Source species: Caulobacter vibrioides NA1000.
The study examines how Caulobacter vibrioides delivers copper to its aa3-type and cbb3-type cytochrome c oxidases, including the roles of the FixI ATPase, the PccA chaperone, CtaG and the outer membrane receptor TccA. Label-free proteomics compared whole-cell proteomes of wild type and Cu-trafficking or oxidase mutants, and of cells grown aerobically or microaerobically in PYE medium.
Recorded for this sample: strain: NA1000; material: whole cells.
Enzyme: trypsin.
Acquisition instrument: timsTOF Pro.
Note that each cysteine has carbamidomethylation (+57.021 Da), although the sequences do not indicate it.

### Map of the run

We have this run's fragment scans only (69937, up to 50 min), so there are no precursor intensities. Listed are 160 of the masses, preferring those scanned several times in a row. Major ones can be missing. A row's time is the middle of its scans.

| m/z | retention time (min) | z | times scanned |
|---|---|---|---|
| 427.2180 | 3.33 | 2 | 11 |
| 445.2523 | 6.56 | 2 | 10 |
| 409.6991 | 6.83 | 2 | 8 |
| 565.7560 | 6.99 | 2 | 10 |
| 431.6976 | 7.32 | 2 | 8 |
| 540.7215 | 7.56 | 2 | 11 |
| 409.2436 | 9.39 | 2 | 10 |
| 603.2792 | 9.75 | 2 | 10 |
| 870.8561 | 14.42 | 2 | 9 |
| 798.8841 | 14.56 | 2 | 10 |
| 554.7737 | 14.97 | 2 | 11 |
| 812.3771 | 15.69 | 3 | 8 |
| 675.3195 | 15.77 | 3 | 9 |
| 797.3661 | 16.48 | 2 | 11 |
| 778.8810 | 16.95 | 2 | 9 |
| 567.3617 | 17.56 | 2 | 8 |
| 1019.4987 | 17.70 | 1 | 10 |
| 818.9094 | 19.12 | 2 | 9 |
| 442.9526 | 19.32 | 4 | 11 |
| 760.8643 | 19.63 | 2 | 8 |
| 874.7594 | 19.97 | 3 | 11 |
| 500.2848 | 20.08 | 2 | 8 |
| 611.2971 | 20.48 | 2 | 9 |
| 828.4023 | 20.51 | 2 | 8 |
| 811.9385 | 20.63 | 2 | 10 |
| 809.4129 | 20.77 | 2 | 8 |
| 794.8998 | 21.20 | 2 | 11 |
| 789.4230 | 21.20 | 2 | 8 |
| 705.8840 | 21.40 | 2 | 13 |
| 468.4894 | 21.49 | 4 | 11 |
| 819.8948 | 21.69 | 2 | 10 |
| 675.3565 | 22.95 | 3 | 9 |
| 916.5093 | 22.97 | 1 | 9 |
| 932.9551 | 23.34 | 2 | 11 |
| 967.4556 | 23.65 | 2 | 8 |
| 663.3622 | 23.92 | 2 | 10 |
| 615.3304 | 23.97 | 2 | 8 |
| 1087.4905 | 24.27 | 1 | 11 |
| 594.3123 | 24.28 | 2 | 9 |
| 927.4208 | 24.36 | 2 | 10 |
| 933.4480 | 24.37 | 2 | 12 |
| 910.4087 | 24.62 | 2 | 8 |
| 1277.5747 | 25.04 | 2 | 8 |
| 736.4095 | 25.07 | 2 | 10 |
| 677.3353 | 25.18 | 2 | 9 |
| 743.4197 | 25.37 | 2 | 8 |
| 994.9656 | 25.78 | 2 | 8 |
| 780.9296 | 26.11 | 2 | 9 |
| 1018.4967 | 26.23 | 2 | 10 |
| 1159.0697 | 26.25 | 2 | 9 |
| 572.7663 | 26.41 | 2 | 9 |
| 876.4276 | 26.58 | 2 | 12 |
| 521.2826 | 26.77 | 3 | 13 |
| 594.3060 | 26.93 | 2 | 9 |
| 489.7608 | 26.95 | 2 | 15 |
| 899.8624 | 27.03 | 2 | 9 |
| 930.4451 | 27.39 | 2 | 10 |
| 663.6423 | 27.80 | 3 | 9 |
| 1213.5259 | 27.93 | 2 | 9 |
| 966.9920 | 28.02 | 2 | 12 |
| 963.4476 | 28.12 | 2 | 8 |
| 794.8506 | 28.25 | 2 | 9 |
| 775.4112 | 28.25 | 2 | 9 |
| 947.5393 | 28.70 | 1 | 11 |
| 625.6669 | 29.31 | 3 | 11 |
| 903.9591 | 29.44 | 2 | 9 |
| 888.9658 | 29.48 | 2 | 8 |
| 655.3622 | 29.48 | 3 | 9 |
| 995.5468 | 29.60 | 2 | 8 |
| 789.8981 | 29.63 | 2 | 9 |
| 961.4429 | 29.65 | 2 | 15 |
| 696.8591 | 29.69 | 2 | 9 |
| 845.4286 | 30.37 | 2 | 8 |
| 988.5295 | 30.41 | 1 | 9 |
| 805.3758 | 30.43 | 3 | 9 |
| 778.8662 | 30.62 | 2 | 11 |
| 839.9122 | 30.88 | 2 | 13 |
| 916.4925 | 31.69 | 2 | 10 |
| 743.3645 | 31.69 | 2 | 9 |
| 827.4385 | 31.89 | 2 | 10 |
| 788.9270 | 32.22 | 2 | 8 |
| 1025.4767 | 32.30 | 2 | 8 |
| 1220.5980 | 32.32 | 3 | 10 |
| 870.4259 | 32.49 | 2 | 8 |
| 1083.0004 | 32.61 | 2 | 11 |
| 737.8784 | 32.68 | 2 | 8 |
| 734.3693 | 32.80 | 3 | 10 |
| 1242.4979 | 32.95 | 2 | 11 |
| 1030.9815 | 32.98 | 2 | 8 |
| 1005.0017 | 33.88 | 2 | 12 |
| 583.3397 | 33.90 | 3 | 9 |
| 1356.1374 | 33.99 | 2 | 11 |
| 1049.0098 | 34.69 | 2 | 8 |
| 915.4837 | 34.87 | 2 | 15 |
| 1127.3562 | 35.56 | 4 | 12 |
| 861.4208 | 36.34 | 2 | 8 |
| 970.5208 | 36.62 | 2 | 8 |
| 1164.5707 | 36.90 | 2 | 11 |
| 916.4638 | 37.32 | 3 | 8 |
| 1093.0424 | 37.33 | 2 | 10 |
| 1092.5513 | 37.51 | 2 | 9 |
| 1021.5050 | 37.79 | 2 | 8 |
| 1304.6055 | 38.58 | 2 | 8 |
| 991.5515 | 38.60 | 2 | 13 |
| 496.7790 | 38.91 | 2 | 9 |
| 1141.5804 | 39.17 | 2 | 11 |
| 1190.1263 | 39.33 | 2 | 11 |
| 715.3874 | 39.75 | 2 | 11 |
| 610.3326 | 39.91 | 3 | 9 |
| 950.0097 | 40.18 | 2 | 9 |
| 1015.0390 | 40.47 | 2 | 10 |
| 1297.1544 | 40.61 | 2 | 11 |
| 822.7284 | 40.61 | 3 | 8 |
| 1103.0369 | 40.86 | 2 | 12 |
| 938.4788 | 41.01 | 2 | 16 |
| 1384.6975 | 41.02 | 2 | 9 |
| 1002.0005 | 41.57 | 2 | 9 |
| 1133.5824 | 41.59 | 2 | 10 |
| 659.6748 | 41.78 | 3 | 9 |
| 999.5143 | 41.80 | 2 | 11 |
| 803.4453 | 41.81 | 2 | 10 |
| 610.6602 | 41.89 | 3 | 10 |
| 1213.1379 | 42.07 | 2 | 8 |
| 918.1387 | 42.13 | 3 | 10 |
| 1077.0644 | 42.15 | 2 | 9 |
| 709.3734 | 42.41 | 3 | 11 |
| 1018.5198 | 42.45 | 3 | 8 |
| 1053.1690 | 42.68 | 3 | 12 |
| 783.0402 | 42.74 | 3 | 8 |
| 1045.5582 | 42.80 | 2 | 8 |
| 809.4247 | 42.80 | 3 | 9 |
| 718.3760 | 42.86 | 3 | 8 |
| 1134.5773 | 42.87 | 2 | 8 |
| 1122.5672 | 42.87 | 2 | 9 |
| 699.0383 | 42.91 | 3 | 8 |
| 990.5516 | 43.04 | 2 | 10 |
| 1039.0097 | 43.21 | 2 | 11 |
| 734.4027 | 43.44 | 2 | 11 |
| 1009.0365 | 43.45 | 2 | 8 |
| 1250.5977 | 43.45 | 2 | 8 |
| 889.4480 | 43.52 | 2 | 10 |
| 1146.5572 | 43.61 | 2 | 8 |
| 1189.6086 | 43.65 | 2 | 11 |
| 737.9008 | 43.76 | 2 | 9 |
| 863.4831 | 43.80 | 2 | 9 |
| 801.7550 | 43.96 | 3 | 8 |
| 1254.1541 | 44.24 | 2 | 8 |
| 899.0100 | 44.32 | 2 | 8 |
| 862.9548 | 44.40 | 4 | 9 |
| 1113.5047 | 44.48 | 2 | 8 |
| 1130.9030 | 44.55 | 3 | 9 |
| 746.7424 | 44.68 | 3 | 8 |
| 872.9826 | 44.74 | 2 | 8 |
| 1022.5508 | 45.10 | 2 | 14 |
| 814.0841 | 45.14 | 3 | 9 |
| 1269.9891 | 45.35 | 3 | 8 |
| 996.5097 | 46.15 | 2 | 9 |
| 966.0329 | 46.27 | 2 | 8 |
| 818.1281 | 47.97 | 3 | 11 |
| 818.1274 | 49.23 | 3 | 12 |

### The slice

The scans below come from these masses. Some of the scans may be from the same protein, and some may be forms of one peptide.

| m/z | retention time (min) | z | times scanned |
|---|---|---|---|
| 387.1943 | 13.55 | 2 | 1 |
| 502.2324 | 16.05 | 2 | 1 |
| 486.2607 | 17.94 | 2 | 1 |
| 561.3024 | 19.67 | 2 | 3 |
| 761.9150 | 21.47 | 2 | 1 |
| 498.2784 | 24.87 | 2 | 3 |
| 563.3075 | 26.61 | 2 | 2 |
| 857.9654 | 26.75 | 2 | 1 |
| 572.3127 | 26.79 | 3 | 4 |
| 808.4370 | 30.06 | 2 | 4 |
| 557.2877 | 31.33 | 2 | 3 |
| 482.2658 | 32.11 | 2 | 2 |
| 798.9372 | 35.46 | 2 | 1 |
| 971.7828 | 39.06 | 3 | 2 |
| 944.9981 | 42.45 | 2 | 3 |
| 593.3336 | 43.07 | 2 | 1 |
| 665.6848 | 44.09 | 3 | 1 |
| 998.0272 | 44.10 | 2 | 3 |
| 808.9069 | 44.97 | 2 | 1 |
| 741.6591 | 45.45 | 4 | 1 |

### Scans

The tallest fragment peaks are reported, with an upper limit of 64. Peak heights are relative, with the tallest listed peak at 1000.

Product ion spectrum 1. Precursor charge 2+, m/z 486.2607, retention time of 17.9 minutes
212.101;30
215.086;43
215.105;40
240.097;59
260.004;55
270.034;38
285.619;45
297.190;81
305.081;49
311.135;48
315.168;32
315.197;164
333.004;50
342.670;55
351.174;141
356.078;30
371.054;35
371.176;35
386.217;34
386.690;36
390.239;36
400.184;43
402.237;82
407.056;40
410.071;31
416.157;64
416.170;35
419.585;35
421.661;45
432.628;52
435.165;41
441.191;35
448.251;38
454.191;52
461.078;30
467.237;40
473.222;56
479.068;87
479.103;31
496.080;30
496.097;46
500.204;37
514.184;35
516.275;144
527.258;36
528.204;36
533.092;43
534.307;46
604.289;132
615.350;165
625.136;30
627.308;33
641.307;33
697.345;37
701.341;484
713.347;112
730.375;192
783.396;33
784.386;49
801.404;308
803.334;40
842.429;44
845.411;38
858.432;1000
Peptide call: IGADVNSPAK
Certainty: 99%
Lower-ranked matches: n/a
Protein: NADH-ubiquinone oxidoreductase subunit (CCNA_03718, A0A0H3CCA7)
Marked peaks:
212.101;30 ?
215.086;43 ?
215.105;40 internal DV
240.097;59 ?
260.004;55 ?
270.034;38 ?
285.619;45 ?
297.190;81 y3-H2O
305.081;49 ?
311.135;48 ?
315.168;32 ?
315.197;164 y3
333.004;50 ?
342.670;55 ?
351.174;141 ?
356.078;30 ?
371.054;35 ?
371.176;35 ?
386.217;34 ?
386.690;36 ?
390.239;36 ?
400.184;43 internal ADVN
402.237;82 y4
407.056;40 ?
410.071;31 ?
416.157;64 ?
416.170;35 ?
419.585;35 ?
421.661;45 ?
432.628;52 ?
435.165;41 ?
441.191;35 ?
448.251;38 ?
454.191;52 ?
461.078;30 ?
467.237;40 ?
473.222;56 ?
479.068;87 ?
479.103;31 ?
496.080;30 ?
496.097;46 ?
500.204;37 ?
514.184;35 ?
516.275;144 y5
527.258;36 ?
528.204;36 ?
533.092;43 ?
534.307;46 ?
604.289;132 ?
615.350;165 y6
625.136;30 ?
627.308;33 ?
641.307;33 ?
697.345;37 ?
701.341;484 ?
713.347;112 y7-NH3
730.375;192 y7
783.396;33 y8-H2O
784.386;49 y8-NH3
801.404;308 y8
803.334;40 ?
842.429;44 ?
845.411;38 ?
858.432;1000 y9

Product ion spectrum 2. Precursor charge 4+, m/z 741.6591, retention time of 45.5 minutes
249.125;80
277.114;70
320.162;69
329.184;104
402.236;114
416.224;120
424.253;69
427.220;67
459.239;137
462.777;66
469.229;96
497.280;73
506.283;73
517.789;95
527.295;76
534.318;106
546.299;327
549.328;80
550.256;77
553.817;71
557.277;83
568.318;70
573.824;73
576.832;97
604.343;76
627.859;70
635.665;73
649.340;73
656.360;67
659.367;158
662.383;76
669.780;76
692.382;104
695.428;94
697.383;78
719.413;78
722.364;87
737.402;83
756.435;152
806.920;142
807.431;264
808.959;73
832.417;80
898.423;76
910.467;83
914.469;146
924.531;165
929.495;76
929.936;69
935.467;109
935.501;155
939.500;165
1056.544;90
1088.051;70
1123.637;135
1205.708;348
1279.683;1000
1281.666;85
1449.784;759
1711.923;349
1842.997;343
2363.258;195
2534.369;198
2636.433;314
Peptide call: SLQTGLRPTGIQVYGLPELEAHAPFLR
Certainty: 90%
Lower-ranked matches: n/a
Protein: Glutamine synthetase (glnA3, A0A0H3CCN7)
Marked peaks:
249.125;80 ?
277.114;70 ?
320.162;69 internal VYG
329.184;104 b3
402.236;114 ?
416.224;120 ?
424.253;69 ?
427.220;67 ?
459.239;137 ?
462.777;66 ?
469.229;96 internal PELE
497.280;73 b10-H2O++
506.283;73 b10++
517.789;95 ?
527.295;76 y9++
534.318;106 ?
546.299;327 ?
549.328;80 ?
550.256;77 ?
553.817;71 b11-H2O++
557.277;83 ?
568.318;70 ?
573.824;73 ?
576.832;97 ?
604.343;76 ?
627.859;70 ?
635.665;73 ?
649.340;73 ?
656.360;67 ?
659.367;158 ?
662.383;76 ?
669.780;76 ?
692.382;104 ?
695.428;94 ?
697.383;78 ?
719.413;78 ?
722.364;87 ?
737.402;83 precursor-NH3++++
756.435;152 b7
806.920;142 y14++
807.431;264 ?
808.959;73 ?
832.417;80 ?
898.423;76 ?
910.467;83 ?
914.469;146 ?
924.531;165 ?
929.495;76 ?
929.936;69 ?
935.467;109 ?
935.501;155 ?
939.500;165 ?
1056.544;90 ?
1088.051;70 ?
1123.637;135 ?
1205.708;348 ?
1279.683;1000 y11
1281.666;85 ?
1449.784;759 y13
1711.923;349 y15
1842.997;343 ?
2363.258;195 ?
2534.369;198 y23
2636.433;314 ?

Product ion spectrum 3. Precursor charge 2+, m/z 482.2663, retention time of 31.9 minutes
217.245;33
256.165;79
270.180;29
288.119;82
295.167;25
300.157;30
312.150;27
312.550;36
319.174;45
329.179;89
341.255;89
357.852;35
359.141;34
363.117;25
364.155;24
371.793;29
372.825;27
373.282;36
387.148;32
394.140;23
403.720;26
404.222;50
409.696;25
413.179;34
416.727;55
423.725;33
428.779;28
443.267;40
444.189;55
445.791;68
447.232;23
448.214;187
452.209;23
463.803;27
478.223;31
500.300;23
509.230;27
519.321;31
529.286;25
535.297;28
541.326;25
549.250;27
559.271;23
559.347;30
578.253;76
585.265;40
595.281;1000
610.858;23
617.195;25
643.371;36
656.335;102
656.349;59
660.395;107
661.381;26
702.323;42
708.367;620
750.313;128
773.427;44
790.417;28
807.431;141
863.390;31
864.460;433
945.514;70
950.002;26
Peptide call: VGVLFESGR
Certainty: 99%
Lower-ranked matches: n/a
Protein: NADH-ubiquinone oxidoreductase subunit (CCNA_03718, A0A0H3CCA7)
Marked peaks:
217.245;33 ?
256.165;79 b3
270.180;29 internal GVL
288.119;82 ?
295.167;25 ?
300.157;30 ?
312.150;27 ?
312.550;36 ?
319.174;45 y3
329.179;89 ?
341.255;89 ?
357.852;35 ?
359.141;34 ?
363.117;25 ?
364.155;24 ?
371.793;29 ?
372.825;27 ?
373.282;36 ?
387.148;32 ?
394.140;23 ?
403.720;26 ?
404.222;50 y7++
409.696;25 ?
413.179;34 ?
416.727;55 ?
423.725;33 y8-H2O++
428.779;28 ?
443.267;40 ?
444.189;55 ?
445.791;68 ?
447.232;23 ?
448.214;187 y4
452.209;23 ?
463.803;27 ?
478.223;31 ?
500.300;23 ?
509.230;27 ?
519.321;31 ?
529.286;25 ?
535.297;28 ?
541.326;25 ?
549.250;27 ?
559.271;23 ?
559.347;30 ?
578.253;76 y5-NH3
585.265;40 ?
595.281;1000 y5
610.858;23 ?
617.195;25 ?
643.371;36 ?
656.335;102 ?
656.349;59 ?
660.395;107 ?
661.381;26 ?
702.323;42 ?
708.367;620 y6
750.313;128 ?
773.427;44 ?
790.417;28 y7-NH3
807.431;141 y7
863.390;31 ?
864.460;433 y8
945.514;70 ?
950.002;26 ?

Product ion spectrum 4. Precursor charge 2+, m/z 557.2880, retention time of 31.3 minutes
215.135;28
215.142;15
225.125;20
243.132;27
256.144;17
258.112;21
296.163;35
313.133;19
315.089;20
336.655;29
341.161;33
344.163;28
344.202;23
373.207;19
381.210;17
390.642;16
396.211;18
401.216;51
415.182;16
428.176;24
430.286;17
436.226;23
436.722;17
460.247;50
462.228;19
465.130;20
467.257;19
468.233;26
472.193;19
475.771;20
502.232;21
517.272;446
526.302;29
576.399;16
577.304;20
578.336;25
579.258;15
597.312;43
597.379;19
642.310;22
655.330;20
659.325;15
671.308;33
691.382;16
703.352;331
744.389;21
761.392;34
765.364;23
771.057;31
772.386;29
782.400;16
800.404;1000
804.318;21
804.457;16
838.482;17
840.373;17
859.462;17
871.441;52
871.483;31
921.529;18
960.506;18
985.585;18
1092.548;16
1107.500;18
Peptide call: ELAPWGSTPR
Certainty: 99%
Lower-ranked matches: n/a
Protein: Uncharacterized protein (CCNA_00728, A0A0H3C6F9)
Marked peaks:
215.135;28 ?
215.142;15 a2
225.125;20 b2-H2O
243.132;27 b2
256.144;17 ?
258.112;21 ?
296.163;35 b3-H2O
313.133;19 ?
315.089;20 ?
336.655;29 ?
341.161;33 internal PWG
344.163;28 ?
344.202;23 ?
373.207;19 ?
381.210;17 ?
390.642;16 ?
396.211;18 ?
401.216;51 ?
415.182;16 ?
428.176;24 ?
430.286;17 ?
436.226;23 y8++
436.722;17 ?
460.247;50 y4
462.228;19 ?
465.130;20 ?
467.257;19 ?
468.233;26 ?
472.193;19 ?
475.771;20 ?
502.232;21 ?
517.272;446 y5
526.302;29 ?
576.399;16 ?
577.304;20 ?
578.336;25 ?
579.258;15 ?
597.312;43 b5
597.379;19 ?
642.310;22 ?
655.330;20 ?
659.325;15 ?
671.308;33 ?
691.382;16 ?
703.352;331 y6
744.389;21 ?
761.392;34 ?
765.364;23 ?
771.057;31 ?
772.386;29 ?
782.400;16 y7-H2O
800.404;1000 y7
804.318;21 ?
804.457;16 ?
838.482;17 ?
840.373;17 ?
859.462;17 ?
871.441;52 y8
871.483;31 ?
921.529;18 ?
960.506;18 ?
985.585;18 ?
1092.548;16 ?
1107.500;18 ?

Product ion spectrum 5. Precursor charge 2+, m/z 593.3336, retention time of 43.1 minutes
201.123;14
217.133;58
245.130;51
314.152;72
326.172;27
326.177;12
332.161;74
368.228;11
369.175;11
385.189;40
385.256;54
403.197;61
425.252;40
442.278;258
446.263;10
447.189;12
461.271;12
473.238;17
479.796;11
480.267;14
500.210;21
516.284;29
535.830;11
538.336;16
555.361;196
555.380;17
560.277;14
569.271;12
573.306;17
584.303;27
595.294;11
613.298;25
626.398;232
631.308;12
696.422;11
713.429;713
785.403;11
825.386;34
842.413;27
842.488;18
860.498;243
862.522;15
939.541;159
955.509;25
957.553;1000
Peptide call: DLPFSAIGPLR
Certainty: 99%
Lower-ranked matches: n/a
Protein: Uncharacterized protein (CCNA_00728, A0A0H3C6F9)
Marked peaks:
201.123;14 a2
217.133;58 internal PF-CO
245.130;51 internal PF
314.152;72 internal PFS-H2O
326.172;27 b3
326.177;12 ?
332.161;74 internal PFS
368.228;11 y3-NH3
369.175;11 ?
385.189;40 ?
385.256;54 y3
403.197;61 internal PFSA
425.252;40 y4-NH3
442.278;258 y4
446.263;10 ?
447.189;12 ?
461.271;12 ?
473.238;17 b4
479.796;11 ?
480.267;14 ?
500.210;21 ?
516.284;29 internal PFSAI
535.830;11 ?
538.336;16 y5-NH3
555.361;196 y5
555.380;17 ?
560.277;14 b5
569.271;12 ?
573.306;17 internal PFSAIG
584.303;27 ?
595.294;11 ?
613.298;25 b6-H2O
626.398;232 y6
631.308;12 b6
696.422;11 ?
713.429;713 y7
785.403;11 ?
825.386;34 ?
842.413;27 ?
842.488;18 y8-H2O
860.498;243 y8
862.522;15 ?
939.541;159 y9-H2O
955.509;25 ?
957.553;1000 y9

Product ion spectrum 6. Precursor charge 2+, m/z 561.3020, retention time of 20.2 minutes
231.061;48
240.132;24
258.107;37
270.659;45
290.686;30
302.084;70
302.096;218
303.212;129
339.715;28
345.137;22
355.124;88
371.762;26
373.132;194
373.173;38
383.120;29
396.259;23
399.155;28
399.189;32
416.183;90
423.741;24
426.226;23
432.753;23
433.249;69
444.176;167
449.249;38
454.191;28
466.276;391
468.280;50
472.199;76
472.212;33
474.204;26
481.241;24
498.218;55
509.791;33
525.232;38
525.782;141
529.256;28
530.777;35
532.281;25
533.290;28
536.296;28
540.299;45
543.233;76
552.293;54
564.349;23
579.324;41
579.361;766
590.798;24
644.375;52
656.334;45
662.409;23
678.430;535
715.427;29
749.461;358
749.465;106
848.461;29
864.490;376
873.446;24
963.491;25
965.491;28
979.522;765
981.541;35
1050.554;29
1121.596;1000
Peptide call: AADDAVLYKR
Certainty: 99%
Lower-ranked matches: n/a
Protein: Glutamine synthetase (glnA3, A0A0H3CCN7)
Marked peaks:
231.061;48 internal DD
240.132;24 ?
258.107;37 b3
270.659;45 ?
290.686;30 ?
302.084;70 ?
302.096;218 internal ADD
303.212;129 y2
339.715;28 y5++
345.137;22 ?
355.124;88 b4-H2O
371.762;26 ?
373.132;194 b4
373.173;38 ?
383.120;29 ?
396.259;23 ?
399.155;28 ?
399.189;32 ?
416.183;90 ?
423.741;24 y7-H2O++
426.226;23 ?
432.753;23 y7++
433.249;69 ?
444.176;167 b5
449.249;38 y3-NH3
454.191;28 ?
466.276;391 y3
468.280;50 ?
472.199;76 ?
472.212;33 ?
474.204;26 ?
481.241;24 ?
498.218;55 ?
509.791;33 ?
525.232;38 b6-H2O
525.782;141 y9++
529.256;28 ?
530.777;35 ?
532.281;25 ?
533.290;28 ?
536.296;28 ?
540.299;45 ?
543.233;76 b6
552.293;54 precursor-H2O++
564.349;23 ?
579.324;41 ?
579.361;766 y4
590.798;24 ?
644.375;52 ?
656.334;45 b7
662.409;23 ?
678.430;535 y5
715.427;29 ?
749.461;358 ?
749.465;106 y6
848.461;29 ?
864.490;376 y7
873.446;24 ?
963.491;25 ?
965.491;28 ?
979.522;765 y8
981.541;35 ?
1050.554;29 y9
1121.596;1000 precursor

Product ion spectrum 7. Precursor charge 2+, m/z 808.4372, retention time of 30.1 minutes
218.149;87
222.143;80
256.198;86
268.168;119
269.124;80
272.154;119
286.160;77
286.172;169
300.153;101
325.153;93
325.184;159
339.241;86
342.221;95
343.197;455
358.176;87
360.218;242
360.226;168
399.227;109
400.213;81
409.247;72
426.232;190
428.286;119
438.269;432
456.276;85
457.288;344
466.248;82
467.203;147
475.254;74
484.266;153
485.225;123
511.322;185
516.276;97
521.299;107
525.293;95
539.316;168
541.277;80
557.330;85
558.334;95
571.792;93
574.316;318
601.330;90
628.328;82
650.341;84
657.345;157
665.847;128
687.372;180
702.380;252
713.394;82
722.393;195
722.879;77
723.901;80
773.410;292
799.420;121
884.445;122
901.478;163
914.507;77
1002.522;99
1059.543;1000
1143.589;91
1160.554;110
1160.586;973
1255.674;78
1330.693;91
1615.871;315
Peptide call: ATIGLTGTQAQVDAAAK
Certainty: 75%
Lower-ranked matches: ATLGLTGTQAQVDAAAK - 20%
These differ only by I and L, which have the same mass.
Protein: SCO1/SenC family protein (CCNA_00249, A0A0H3C446)
Marked peaks under the best match:
218.149;87 y2
222.143;80 ?
256.198;86 ?
268.168;119 b3-H2O
269.124;80 ?
272.154;119 ?
286.160;77 ?
286.172;169 b3
300.153;101 ?
325.153;93 ?
325.184;159 b4-H2O
339.241;86 ?
342.221;95 ?
343.197;455 b4
358.176;87 ?
360.218;242 ?
360.226;168 y4
399.227;109 ?
400.213;81 ?
409.247;72 ?
426.232;190 ?
428.286;119 a5
438.269;432 b5-H2O
456.276;85 b5
457.288;344 ?
466.248;82 ?
467.203;147 ?
475.254;74 y5
484.266;153 ?
485.225;123 ?
511.322;185 ?
516.276;97 ?
521.299;107 ?
525.293;95 ?
539.316;168 b6-H2O
541.277;80 ?
557.330;85 b6
558.334;95 ?
571.792;93 y12-H2O++
574.316;318 y6
601.330;90 ?
628.328;82 y13-H2O++
650.341;84 ?
657.345;157 y14-NH3++
665.847;128 y14++
687.372;180 ?
702.380;252 y7
713.394;82 y15-H2O++
722.393;195 y15++
722.879;77 ?
723.901;80 ?
773.410;292 y8
799.420;121 precursor-H2O++
884.445;122 y9-NH3
901.478;163 y9
914.507;77 b10
1002.522;99 y10
1059.543;1000 y11
1143.589;91 ?
1160.554;110 ?
1160.586;973 y12
1255.674;78 y13-H2O
1330.693;91 y14
1615.871;315 precursor

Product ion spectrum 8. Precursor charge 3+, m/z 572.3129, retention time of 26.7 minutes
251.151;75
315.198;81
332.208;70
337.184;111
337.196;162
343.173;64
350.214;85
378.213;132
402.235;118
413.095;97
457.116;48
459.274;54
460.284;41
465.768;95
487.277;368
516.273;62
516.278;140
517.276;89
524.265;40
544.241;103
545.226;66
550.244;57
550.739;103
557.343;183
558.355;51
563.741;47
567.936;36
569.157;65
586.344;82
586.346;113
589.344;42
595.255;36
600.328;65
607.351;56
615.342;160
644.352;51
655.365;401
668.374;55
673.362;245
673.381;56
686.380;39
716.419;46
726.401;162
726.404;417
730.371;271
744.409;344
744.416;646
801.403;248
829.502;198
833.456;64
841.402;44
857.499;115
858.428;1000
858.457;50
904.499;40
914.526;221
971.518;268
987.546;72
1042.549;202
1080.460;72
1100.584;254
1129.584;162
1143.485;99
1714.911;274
Compared with scan 1, this peptide measures about 743.41 Da heavier. The peaks in common include scan 1's y3, y4, y5, y6, y7, y8 and y9.
Peptide call: HLVHVSAIGADVNSPAK
Certainty: 99%
Lower-ranked matches: n/a
Protein: NADH-ubiquinone oxidoreductase subunit (CCNA_03718, A0A0H3CCA7)
Marked peaks:
251.151;75 b2
315.198;81 y3
332.208;70 b3-H2O
337.184;111 ?
337.196;162 b6++
343.173;64 ?
350.214;85 b3
378.213;132 ?
402.235;118 y4
413.095;97 ?
457.116;48 ?
459.274;54 ?
460.284;41 ?
465.768;95 ?
487.277;368 b4
516.273;62 ?
516.278;140 y5
517.276;89 ?
524.265;40 ?
544.241;103 ?
545.226;66 ?
550.244;57 ?
550.739;103 ?
557.343;183 ?
558.355;51 a5
563.741;47 ?
567.936;36 ?
569.157;65 ?
586.344;82 ?
586.346;113 b5
589.344;42 ?
595.255;36 ?
600.328;65 b12++
607.351;56 ?
615.342;160 y6
644.352;51 ?
655.365;401 b6-H2O
668.374;55 ?
673.362;245 ?
673.381;56 b6
686.380;39 ?
716.419;46 a7
726.401;162 ?
726.404;417 b7-H2O
730.371;271 y7
744.409;344 ?
744.416;646 b7
801.403;248 y8
829.502;198 a8
833.456;64 ?
841.402;44 y9-NH3
857.499;115 b8
858.428;1000 y9
858.457;50 ?
904.499;40 ?
914.526;221 b9
971.518;268 y10
987.546;72 ?
1042.549;202 y11
1080.460;72 ?
1100.584;254 b11
1129.584;162 y12
1143.485;99 ?
1714.911;274 precursor

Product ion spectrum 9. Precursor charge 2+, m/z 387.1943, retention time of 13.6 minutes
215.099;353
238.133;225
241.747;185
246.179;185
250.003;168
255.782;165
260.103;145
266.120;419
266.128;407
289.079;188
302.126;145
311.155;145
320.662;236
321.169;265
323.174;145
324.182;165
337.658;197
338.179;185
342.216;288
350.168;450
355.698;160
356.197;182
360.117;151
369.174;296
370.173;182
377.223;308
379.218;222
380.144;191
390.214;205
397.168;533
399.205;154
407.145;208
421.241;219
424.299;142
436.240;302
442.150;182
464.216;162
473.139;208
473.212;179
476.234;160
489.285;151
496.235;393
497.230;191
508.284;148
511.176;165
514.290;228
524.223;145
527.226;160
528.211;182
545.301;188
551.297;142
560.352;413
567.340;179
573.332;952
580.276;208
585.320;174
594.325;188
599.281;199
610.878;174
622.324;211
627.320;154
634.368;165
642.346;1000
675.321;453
Peptide call: MGAHMVK
Certainty: 98%
Lower-ranked matches: n/a
Protein: Uncharacterized protein (CCNA_00728, A0A0H3C6F9)
Marked peaks:
215.099;353 ?
238.133;225 ?
241.747;185 ?
246.179;185 y2
250.003;168 ?
255.782;165 ?
260.103;145 b3
266.120;419 ?
266.128;407 ?
289.079;188 ?
302.126;145 ?
311.155;145 ?
320.662;236 ?
321.169;265 ?
323.174;145 ?
324.182;165 ?
337.658;197 ?
338.179;185 ?
342.216;288 ?
350.168;450 ?
355.698;160 ?
356.197;182 ?
360.117;151 ?
369.174;296 a4
370.173;182 ?
377.223;308 y3
379.218;222 ?
380.144;191 ?
390.214;205 ?
397.168;533 b4
399.205;154 ?
407.145;208 ?
421.241;219 ?
424.299;142 ?
436.240;302 ?
442.150;182 ?
464.216;162 ?
473.139;208 ?
473.212;179 ?
476.234;160 ?
489.285;151 ?
496.235;393 ?
497.230;191 ?
508.284;148 ?
511.176;165 ?
514.290;228 y4
524.223;145 ?
527.226;160 ?
528.211;182 b5
545.301;188 ?
551.297;142 ?
560.352;413 ?
567.340;179 ?
573.332;952 ?
580.276;208 ?
585.320;174 y5
594.325;188 ?
599.281;199 ?
610.878;174 ?
622.324;211 ?
627.320;154 ?
634.368;165 ?
642.346;1000 y6
675.321;453 ?

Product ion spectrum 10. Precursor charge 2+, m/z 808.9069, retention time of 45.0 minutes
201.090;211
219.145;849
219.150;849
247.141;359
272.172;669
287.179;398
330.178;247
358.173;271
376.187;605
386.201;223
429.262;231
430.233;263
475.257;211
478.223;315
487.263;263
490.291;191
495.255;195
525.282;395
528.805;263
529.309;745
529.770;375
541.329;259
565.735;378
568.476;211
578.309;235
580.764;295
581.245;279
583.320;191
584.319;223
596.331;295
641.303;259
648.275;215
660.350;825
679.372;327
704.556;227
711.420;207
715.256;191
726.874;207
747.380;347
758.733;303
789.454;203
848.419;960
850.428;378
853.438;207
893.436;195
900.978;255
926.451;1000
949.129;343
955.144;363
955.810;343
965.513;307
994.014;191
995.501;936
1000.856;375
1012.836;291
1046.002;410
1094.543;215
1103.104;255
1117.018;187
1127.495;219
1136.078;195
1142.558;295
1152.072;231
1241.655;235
Peptide call: FVEVFFTSMTGVPR
Certainty: 99%
Lower-ranked matches: n/a
Protein: Glutamine synthetase (glnA3, A0A0H3CCN7)
Marked peaks:
201.090;211 ?
219.145;849 ?
219.150;849 a2
247.141;359 b2
272.172;669 y2
287.179;398 ?
330.178;247 ?
358.173;271 b3-H2O
376.187;605 b3
386.201;223 ?
429.262;231 ?
430.233;263 ?
475.257;211 b4
478.223;315 ?
487.263;263 ?
490.291;191 ?
495.255;195 ?
525.282;395 ?
528.805;263 ?
529.309;745 y5
529.770;375 ?
541.329;259 ?
565.735;378 ?
568.476;211 ?
578.309;235 ?
580.764;295 ?
581.245;279 ?
583.320;191 ?
584.319;223 ?
596.331;295 ?
641.303;259 ?
648.275;215 ?
660.350;825 y6
679.372;327 ?
704.556;227 ?
711.420;207 ?
715.256;191 ?
726.874;207 y13-NH3++
747.380;347 y7
758.733;303 ?
789.454;203 ?
848.419;960 y8
850.428;378 ?
853.438;207 ?
893.436;195 ?
900.978;255 ?
926.451;1000 ?
949.129;343 ?
955.144;363 ?
955.810;343 ?
965.513;307 ?
994.014;191 ?
995.501;936 y9
1000.856;375 ?
1012.836;291 ?
1046.002;410 ?
1094.543;215 ?
1103.104;255 ?
1117.018;187 ?
1127.495;219 ?
1136.078;195 ?
1142.558;295 y10
1152.072;231 ?
1241.655;235 y11

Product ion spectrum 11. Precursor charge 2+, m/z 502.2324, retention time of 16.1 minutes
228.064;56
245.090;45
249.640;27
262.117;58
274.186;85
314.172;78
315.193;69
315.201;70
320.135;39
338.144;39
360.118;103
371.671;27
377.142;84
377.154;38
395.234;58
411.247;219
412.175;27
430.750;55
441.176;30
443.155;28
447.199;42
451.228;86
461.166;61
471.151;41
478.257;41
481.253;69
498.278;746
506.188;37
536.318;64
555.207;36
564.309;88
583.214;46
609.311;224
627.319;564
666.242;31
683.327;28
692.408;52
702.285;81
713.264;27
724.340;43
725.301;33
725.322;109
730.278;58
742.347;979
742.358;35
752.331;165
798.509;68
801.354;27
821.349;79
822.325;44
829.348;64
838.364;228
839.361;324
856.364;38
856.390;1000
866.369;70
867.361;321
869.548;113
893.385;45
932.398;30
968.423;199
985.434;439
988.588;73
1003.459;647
Peptide call: unidentified

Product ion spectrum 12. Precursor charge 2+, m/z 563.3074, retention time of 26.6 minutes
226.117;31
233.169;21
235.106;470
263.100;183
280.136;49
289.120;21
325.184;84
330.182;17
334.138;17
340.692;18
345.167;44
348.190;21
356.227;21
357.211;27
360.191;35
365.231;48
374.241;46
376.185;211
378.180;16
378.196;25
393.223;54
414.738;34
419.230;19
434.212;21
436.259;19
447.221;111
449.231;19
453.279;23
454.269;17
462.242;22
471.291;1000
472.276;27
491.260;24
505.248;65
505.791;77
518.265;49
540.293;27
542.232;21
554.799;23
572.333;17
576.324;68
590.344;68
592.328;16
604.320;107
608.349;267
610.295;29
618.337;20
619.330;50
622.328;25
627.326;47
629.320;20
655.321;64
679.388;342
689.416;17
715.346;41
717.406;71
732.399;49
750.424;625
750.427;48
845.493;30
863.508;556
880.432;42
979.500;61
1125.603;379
Peptide call: DFLAAHPQVK
Certainty: 99%
Lower-ranked matches: n/a
Protein: Glutamine synthetase (glnA3, A0A0H3CCN7)
Marked peaks:
226.117;31 internal PQ
233.169;21 ?
235.106;470 a2
263.100;183 b2
280.136;49 ?
289.120;21 ?
325.184;84 internal PQV
330.182;17 ?
334.138;17 ?
340.692;18 ?
345.167;44 ?
348.190;21 a3
356.227;21 y3-H2O
357.211;27 y3-NH3
360.191;35 ?
365.231;48 ?
374.241;46 y3
376.185;211 b3
378.180;16 ?
378.196;25 ?
393.223;54 internal LAAH
414.738;34 ?
419.230;19 a4
434.212;21 internal AHPQ
436.259;19 ?
447.221;111 b4
449.231;19 ?
453.279;23 y4-H2O
454.269;17 y4-NH3
462.242;22 internal HPQV
471.291;1000 y4
472.276;27 ?
491.260;24 ?
505.248;65 ?
505.791;77 y9++
518.265;49 b5
540.293;27 ?
542.232;21 ?
554.799;23 precursor-NH3++
572.333;17 ?
576.324;68 ?
590.344;68 ?
592.328;16 ?
604.320;107 ?
608.349;267 y5
610.295;29 ?
618.337;20 ?
619.330;50 ?
622.328;25 ?
627.326;47 a6
629.320;20 ?
655.321;64 b6
679.388;342 y6
689.416;17 ?
715.346;41 ?
717.406;71 ?
732.399;49 ?
750.424;625 y7
750.427;48 ?
845.493;30 ?
863.508;556 y8
880.432;42 b8
979.500;61 b9
1125.603;379 precursor

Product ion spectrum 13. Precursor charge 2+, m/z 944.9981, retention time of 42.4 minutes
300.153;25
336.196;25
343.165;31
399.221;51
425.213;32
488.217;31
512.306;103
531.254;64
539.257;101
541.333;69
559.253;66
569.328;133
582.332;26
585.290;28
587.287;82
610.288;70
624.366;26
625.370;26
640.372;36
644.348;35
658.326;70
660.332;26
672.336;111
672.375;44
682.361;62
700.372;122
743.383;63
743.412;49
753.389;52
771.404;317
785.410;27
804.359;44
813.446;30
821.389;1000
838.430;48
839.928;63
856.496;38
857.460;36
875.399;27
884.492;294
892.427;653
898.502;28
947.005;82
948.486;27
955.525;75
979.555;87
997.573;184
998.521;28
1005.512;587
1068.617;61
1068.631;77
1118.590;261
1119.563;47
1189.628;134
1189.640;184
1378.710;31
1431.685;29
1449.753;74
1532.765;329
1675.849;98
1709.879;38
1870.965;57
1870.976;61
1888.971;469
Peptide call: VLLGEGMAILAPNANSYR
Certainty: 99%
Lower-ranked matches: n/a
Protein: Glutamine synthetase (glnA3, A0A0H3CCN7)
Marked peaks:
300.153;25 internal LGE
336.196;25 ?
343.165;31 ?
399.221;51 ?
425.213;32 y3
488.217;31 ?
512.306;103 b5
531.254;64 ?
539.257;101 y4
541.333;69 a6
559.253;66 ?
569.328;133 b6
582.332;26 ?
585.290;28 ?
587.287;82 ?
610.288;70 y5
624.366;26 ?
625.370;26 ?
640.372;36 ?
644.348;35 ?
658.326;70 ?
660.332;26 ?
672.336;111 ?
672.375;44 a7
682.361;62 b7-H2O
700.372;122 b7
743.383;63 ?
743.412;49 a8
753.389;52 b8-H2O
771.404;317 b8
785.410;27 ?
804.359;44 y7-NH3
813.446;30 ?
821.389;1000 y7
838.430;48 ?
839.928;63 ?
856.496;38 a9
857.460;36 ?
875.399;27 y8-NH3
884.492;294 b9
892.427;653 y8
898.502;28 ?
947.005;82 ?
948.486;27 ?
955.525;75 ?
979.555;87 b10-H2O
997.573;184 b10
998.521;28 ?
1005.512;587 y9
1068.617;61 b11
1068.631;77 ?
1118.590;261 y10
1119.563;47 ?
1189.628;134 y11
1189.640;184 ?
1378.710;31 ?
1431.685;29 ?
1449.753;74 ?
1532.765;329 ?
1675.849;98 ?
1709.879;38 ?
1870.965;57 ?
1870.976;61 ?
1888.971;469 ?

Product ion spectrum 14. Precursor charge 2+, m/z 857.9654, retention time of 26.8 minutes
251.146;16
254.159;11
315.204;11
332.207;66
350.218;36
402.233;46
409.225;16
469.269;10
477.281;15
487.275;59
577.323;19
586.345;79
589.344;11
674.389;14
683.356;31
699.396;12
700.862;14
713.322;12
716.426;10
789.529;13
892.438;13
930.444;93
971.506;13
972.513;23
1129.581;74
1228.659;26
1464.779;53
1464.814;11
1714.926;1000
Same neutral mass as scan 8, at another charge and at about the same time. The peaks in common include that scan's b2, b3, b4, b5, y3, y4, y10 and y12.
Peptide call: HLVHVSAIGADVNSPAK
Certainty: 90%
Lower-ranked matches: n/a
Protein: NADH-ubiquinone oxidoreductase subunit (CCNA_03718, A0A0H3CCA7)
Marked peaks:
251.146;16 b2
254.159;11 ?
315.204;11 y3
332.207;66 b3-H2O
350.218;36 b3
402.233;46 y4
409.225;16 ?
469.269;10 b4-H2O
477.281;15 ?
487.275;59 b4
577.323;19 ?
586.345;79 b5
589.344;11 ?
674.389;14 ?
683.356;31 y14++
699.396;12 ?
700.862;14 b14++
713.322;12 ?
716.426;10 ?
789.529;13 ?
892.438;13 ?
930.444;93 ?
971.506;13 y10
972.513;23 ?
1129.581;74 y12
1228.659;26 y13
1464.779;53 y15
1464.814;11 ?
1714.926;1000 precursor

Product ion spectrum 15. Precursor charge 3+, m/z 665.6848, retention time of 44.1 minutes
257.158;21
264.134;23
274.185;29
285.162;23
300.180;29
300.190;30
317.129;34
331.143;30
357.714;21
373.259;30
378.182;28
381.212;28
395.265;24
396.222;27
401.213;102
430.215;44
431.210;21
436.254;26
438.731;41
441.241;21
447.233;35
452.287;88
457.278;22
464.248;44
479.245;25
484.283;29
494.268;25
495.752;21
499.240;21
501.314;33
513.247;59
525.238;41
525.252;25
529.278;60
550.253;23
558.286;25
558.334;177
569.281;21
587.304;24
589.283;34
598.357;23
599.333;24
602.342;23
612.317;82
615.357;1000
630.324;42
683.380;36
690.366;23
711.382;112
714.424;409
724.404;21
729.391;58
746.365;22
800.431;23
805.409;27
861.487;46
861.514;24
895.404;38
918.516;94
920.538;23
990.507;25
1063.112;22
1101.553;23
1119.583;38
Peptide call: MQGLVTVFGGSGFVGGQVVR
Certainty: 99%
Lower-ranked matches: n/a
Protein: NADH-ubiquinone oxidoreductase subunit (CCNA_03718, A0A0H3CCA7)
Marked peaks:
257.158;21 y2-NH3
264.134;23 ?
274.185;29 y2
285.162;23 ?
300.180;29 ?
300.190;30 internal VTV
317.129;34 b3
331.143;30 ?
357.714;21 y7++
373.259;30 y3
378.182;28 ?
381.212;28 ?
395.265;24 ?
396.222;27 ?
401.213;102 ?
430.215;44 b4
431.210;21 ?
436.254;26 ?
438.731;41 ?
441.241;21 ?
447.233;35 ?
452.287;88 ?
457.278;22 ?
464.248;44 ?
479.245;25 ?
484.283;29 y4-NH3
494.268;25 y10-H2O++
495.752;21 ?
499.240;21 ?
501.314;33 y4
513.247;59 ?
525.238;41 ?
525.252;25 ?
529.278;60 b5
550.253;23 ?
558.286;25 ?
558.334;177 y5
569.281;21 ?
587.304;24 ?
589.283;34 ?
598.357;23 ?
599.333;24 ?
602.342;23 ?
612.317;82 b6-H2O
615.357;1000 y6
630.324;42 b6
683.380;36 y14++
690.366;23 ?
711.382;112 b7-H2O
714.424;409 y7
724.404;21 ?
729.391;58 b7
746.365;22 ?
800.431;23 ?
805.409;27 ?
861.487;46 y8
861.514;24 ?
895.404;38 ?
918.516;94 y9
920.538;23 ?
990.507;25 b10
1063.112;22 ?
1101.553;23 ?
1119.583;38 y12

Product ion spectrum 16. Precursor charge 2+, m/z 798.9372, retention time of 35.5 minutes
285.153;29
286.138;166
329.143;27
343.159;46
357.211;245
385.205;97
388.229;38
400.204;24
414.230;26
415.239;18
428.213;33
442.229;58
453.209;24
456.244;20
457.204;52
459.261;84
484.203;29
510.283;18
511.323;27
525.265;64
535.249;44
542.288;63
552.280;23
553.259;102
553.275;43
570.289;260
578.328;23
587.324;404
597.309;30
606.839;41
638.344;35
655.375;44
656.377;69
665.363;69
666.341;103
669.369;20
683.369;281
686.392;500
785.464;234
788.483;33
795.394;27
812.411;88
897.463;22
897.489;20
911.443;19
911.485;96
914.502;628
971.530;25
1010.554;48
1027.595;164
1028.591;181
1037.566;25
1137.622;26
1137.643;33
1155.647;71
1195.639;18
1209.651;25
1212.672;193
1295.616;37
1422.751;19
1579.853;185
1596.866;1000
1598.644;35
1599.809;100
Peptide call: LGDVGQIEVVQANVR
Certainty: 99%
Lower-ranked matches: n/a
Protein: NADH-ubiquinone oxidoreductase subunit (CCNA_03718, A0A0H3CCA7)
Marked peaks:
285.153;29 internal VGQ
286.138;166 b3
329.143;27 internal GDVG
343.159;46 ?
357.211;245 a4
385.205;97 b4
388.229;38 y3
400.204;24 ?
414.230;26 ?
415.239;18 ?
428.213;33 internal GQIE
442.229;58 b5
453.209;24 ?
456.244;20 internal EVVQ
457.204;52 ?
459.261;84 y4
484.203;29 ?
510.283;18 ?
511.323;27 ?
525.265;64 ?
535.249;44 ?
542.288;63 ?
552.280;23 b6-H2O
553.259;102 b6-NH3
553.275;43 ?
570.289;260 b6
578.328;23 y10++
587.324;404 y5
597.309;30 ?
606.839;41 y11++
638.344;35 ?
655.375;44 a7
656.377;69 y12++
665.363;69 b7-H2O
666.341;103 b7-NH3
669.369;20 y6-NH3
683.369;281 b7
686.392;500 y6
785.464;234 y7
788.483;33 ?
795.394;27 b8-NH3
812.411;88 b8
897.463;22 ?
897.489;20 y8-NH3
911.443;19 ?
911.485;96 b9
914.502;628 y8
971.530;25 ?
1010.554;48 b10
1027.595;164 y9
1028.591;181 y9 13C
1037.566;25 ?
1137.622;26 ?
1137.643;33 y10-H2O
1155.647;71 y10
1195.639;18 y11-NH3
1209.651;25 b12
1212.672;193 y11
1295.616;37 ?
1422.751;19 b14
1579.853;185 ?
1596.866;1000 precursor
1598.644;35 ?
1599.809;100 ?

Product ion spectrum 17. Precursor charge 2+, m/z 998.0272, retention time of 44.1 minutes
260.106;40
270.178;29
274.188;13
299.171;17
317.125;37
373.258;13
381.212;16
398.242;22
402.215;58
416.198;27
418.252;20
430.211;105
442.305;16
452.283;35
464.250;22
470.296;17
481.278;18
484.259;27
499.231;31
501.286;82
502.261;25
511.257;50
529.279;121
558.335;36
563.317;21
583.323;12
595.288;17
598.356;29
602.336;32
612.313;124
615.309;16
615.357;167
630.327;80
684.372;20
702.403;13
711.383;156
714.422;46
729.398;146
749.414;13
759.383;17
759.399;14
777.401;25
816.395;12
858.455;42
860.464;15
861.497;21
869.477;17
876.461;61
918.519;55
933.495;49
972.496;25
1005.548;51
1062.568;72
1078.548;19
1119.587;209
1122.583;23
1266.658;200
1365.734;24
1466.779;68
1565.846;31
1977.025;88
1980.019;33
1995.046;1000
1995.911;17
The same neutral mass as scan 15, at another charge and at about the same time. Shared peaks include scan 15's y2, y3, y5, y6, y7, y8, y9 and y12.
Peptide call: MQGLVTVFGGSGFVGGQVVR
Certainty: 99%
Lower-ranked matches: n/a
Protein: NADH-ubiquinone oxidoreductase subunit (CCNA_03718, A0A0H3CCA7)
Marked peaks:
260.106;40 b2
270.178;29 ?
274.188;13 y2
299.171;17 internal QGL
317.125;37 b3
373.258;13 y3
381.212;16 ?
398.242;22 internal QGLV
402.215;58 a4
416.198;27 ?
418.252;20 ?
430.211;105 b4
442.305;16 ?
452.283;35 ?
464.250;22 ?
470.296;17 ?
481.278;18 ?
484.259;27 ?
499.231;31 ?
501.286;82 a5
502.261;25 ?
511.257;50 ?
529.279;121 b5
558.335;36 y5
563.317;21 ?
583.323;12 ?
595.288;17 ?
598.356;29 ?
602.336;32 a6
612.313;124 b6-H2O
615.309;16 ?
615.357;167 y6
630.327;80 b6
684.372;20 ?
702.403;13 ?
711.383;156 b7-H2O
714.422;46 y7
729.398;146 b7
749.414;13 ?
759.383;17 ?
759.399;14 ?
777.401;25 ?
816.395;12 ?
858.455;42 b8-H2O
860.464;15 ?
861.497;21 y8
869.477;17 ?
876.461;61 b8
918.519;55 y9
933.495;49 b9
972.496;25 b10-H2O
1005.548;51 y10
1062.568;72 y11
1078.548;19 ?
1119.587;209 y12
1122.583;23 ?
1266.658;200 y13
1365.734;24 y14
1466.779;68 y15
1565.846;31 y16
1977.025;88 ?
1980.019;33 ?
1995.046;1000 precursor
1995.911;17 ?

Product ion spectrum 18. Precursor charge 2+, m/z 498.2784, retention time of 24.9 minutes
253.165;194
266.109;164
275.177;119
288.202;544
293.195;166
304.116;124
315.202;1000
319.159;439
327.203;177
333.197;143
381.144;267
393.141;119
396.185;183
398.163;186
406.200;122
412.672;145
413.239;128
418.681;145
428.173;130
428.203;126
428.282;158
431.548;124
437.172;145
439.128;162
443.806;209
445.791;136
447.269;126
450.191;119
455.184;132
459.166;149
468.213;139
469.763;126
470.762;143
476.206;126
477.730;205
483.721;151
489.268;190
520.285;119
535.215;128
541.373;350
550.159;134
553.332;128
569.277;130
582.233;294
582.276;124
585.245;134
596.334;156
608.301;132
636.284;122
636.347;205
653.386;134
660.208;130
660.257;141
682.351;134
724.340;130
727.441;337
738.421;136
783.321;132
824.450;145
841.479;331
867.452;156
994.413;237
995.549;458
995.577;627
Peptide call: GPNGELLPAK
Certainty: 99%
Lower-ranked matches: n/a
Protein: Glutamine synthetase (glnA3, A0A0H3CCN7)
Marked peaks:
253.165;194 ?
266.109;164 ?
275.177;119 ?
288.202;544 ?
293.195;166 ?
304.116;124 ?
315.202;1000 y3
319.159;439 ?
327.203;177 y6-NH3++
333.197;143 ?
381.144;267 ?
393.141;119 ?
396.185;183 ?
398.163;186 ?
406.200;122 ?
412.672;145 ?
413.239;128 internal GELL
418.681;145 ?
428.173;130 ?
428.203;126 ?
428.282;158 y4
431.548;124 ?
437.172;145 b5-H2O
439.128;162 ?
443.806;209 ?
445.791;136 ?
447.269;126 ?
450.191;119 ?
455.184;132 b5
459.166;149 ?
468.213;139 ?
469.763;126 y9++
470.762;143 ?
476.206;126 ?
477.730;205 ?
483.721;151 ?
489.268;190 precursor-H2O++
520.285;119 ?
535.215;128 ?
541.373;350 y5
550.159;134 ?
553.332;128 ?
569.277;130 ?
582.233;294 ?
582.276;124 ?
585.245;134 ?
596.334;156 ?
608.301;132 ?
636.284;122 ?
636.347;205 ?
653.386;134 y6-NH3
660.208;130 ?
660.257;141 ?
682.351;134 ?
724.340;130 ?
727.441;337 y7
738.421;136 ?
783.321;132 ?
824.450;145 y8-NH3
841.479;331 y8
867.452;156 ?
994.413;237 ?
995.549;458 precursor
995.577;627 ?

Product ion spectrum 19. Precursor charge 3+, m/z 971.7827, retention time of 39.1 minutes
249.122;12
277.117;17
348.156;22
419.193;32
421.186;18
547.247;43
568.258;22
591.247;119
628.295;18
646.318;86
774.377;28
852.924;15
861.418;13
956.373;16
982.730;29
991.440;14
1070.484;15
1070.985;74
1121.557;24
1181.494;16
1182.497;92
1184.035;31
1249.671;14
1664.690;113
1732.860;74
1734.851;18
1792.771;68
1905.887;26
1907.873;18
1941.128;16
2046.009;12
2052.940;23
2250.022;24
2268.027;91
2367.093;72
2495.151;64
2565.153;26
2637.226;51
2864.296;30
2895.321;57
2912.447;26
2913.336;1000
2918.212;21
Peptide call: FEAAQVQSFLKPGEAEPQSDADFMDR
Certainty: 99%
Lower-ranked matches: n/a
Protein: Uncharacterized protein (CCNA_00728, A0A0H3C6F9)
Marked peaks:
249.122;12 a2
277.117;17 b2
348.156;22 b3
419.193;32 b4
421.186;18 y3
547.247;43 b5
568.258;22 y4
591.247;119 y10++
628.295;18 ?
646.318;86 b6
774.377;28 b7
852.924;15 ?
861.418;13 b8
956.373;16 y8
982.730;29 ?
991.440;14 b9-NH3
1070.484;15 y19++
1070.985;74 ?
1121.557;24 b10
1181.494;16 y10
1182.497;92 ?
1184.035;31 y21++
1249.671;14 b11
1664.690;113 y15
1732.860;74 b16
1734.851;18 ?
1792.771;68 y16
1905.887;26 y17
1907.873;18 ?
1941.128;16 ?
2046.009;12 ?
2052.940;23 y18
2250.022;24 y20-H2O
2268.027;91 y20
2367.093;72 y21
2495.151;64 y22
2565.153;26 ?
2637.226;51 y24
2864.296;30 ?
2895.321;57 ?
2912.447;26 ?
2913.336;1000 precursor
2918.212;21 ?

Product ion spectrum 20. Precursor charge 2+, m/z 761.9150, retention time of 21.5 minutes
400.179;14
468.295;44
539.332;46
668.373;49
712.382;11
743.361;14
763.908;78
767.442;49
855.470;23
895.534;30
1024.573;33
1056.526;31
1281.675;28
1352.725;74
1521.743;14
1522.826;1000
Peptide call: VAAEQEKVEAPPVR
Certainty: 99%
Lower-ranked matches: n/a
Protein: Uncharacterized protein (CCNA_00728, A0A0H3C6F9)
Marked peaks:
400.179;14 ?
468.295;44 y4
539.332;46 y5
668.373;49 y6
712.382;11 y13++
743.361;14 ?
763.908;78 ?
767.442;49 y7
855.470;23 b8
895.534;30 y8
1024.573;33 y9
1056.526;31 ?
1281.675;28 y11
1352.725;74 y12
1521.743;14 ?
1522.826;1000 precursor

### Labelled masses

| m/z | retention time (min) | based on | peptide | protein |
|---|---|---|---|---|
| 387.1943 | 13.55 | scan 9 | MGAHMVK | Uncharacterized protein (A0A0H3C6F9) |
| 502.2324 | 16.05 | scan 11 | unknown | - |
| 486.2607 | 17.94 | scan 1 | IGADVNSPAK | NADH-ubiquinone oxidoreductase subunit (A0A0H3CCA7) |
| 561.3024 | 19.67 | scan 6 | AADDAVLYKR | glnA3 |
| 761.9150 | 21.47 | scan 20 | VAAEQEKVEAPPVR | Uncharacterized protein (A0A0H3C6F9) |
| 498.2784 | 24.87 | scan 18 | GPNGELLPAK | glnA3 |
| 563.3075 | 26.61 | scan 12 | DFLAAHPQVK | glnA3 |
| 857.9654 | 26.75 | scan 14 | HLVHVSAIGADVNSPAK | NADH-ubiquinone oxidoreductase subunit (A0A0H3CCA7) |
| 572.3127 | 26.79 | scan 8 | HLVHVSAIGADVNSPAK | NADH-ubiquinone oxidoreductase subunit (A0A0H3CCA7) |
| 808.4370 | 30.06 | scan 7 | ATIGLTGTQAQVDAAAK (I or L uncertain) | SCO1/SenC family protein (A0A0H3C446) |
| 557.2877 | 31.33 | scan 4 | ELAPWGSTPR | Uncharacterized protein (A0A0H3C6F9) |
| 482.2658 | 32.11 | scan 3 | VGVLFESGR | NADH-ubiquinone oxidoreductase subunit (A0A0H3CCA7) |
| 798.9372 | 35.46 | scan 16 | LGDVGQIEVVQANVR | NADH-ubiquinone oxidoreductase subunit (A0A0H3CCA7) |
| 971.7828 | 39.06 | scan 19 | FEAAQVQSFLKPGEAEPQSDADFMDR | Uncharacterized protein (A0A0H3C6F9) |
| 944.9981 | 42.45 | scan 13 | VLLGEGMAILAPNANSYR | glnA3 |
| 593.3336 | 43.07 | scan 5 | DLPFSAIGPLR | Uncharacterized protein (A0A0H3C6F9) |
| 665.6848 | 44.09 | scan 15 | MQGLVTVFGGSGFVGGQVVR | NADH-ubiquinone oxidoreductase subunit (A0A0H3CCA7) |
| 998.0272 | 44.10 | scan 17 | MQGLVTVFGGSGFVGGQVVR | NADH-ubiquinone oxidoreductase subunit (A0A0H3CCA7) |
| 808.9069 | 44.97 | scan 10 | FVEVFFTSMTGVPR | glnA3 |
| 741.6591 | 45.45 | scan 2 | SLQTGLRPTGIQVYGLPELEAHAPFLR | glnA3 |

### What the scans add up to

- Scans 1, 3, 8, 14, 15, 16 and 17: 5 peptides of NADH-ubiquinone oxidoreductase subunit (CCNA_03718, A0A0H3CCA7). These scans cover residues 1-20, 45-59, 78-86 and 111-127 of its 319 residues.
- Scans 2, 6, 10, 12, 13 and 18: 6 peptides of Glutamine synthetase (glnA3, A0A0H3CCN7). These scans cover residues 13-36, 155-191, 229-238 and 301-318 of its 460 residues.
- Scans 4, 5, 9, 19 and 20: 5 peptides of Uncharacterized protein (CCNA_00728, A0A0H3C6F9). These scans cover residues 138-161, 175-200, 263-273 and 355-361 of its 387 residues.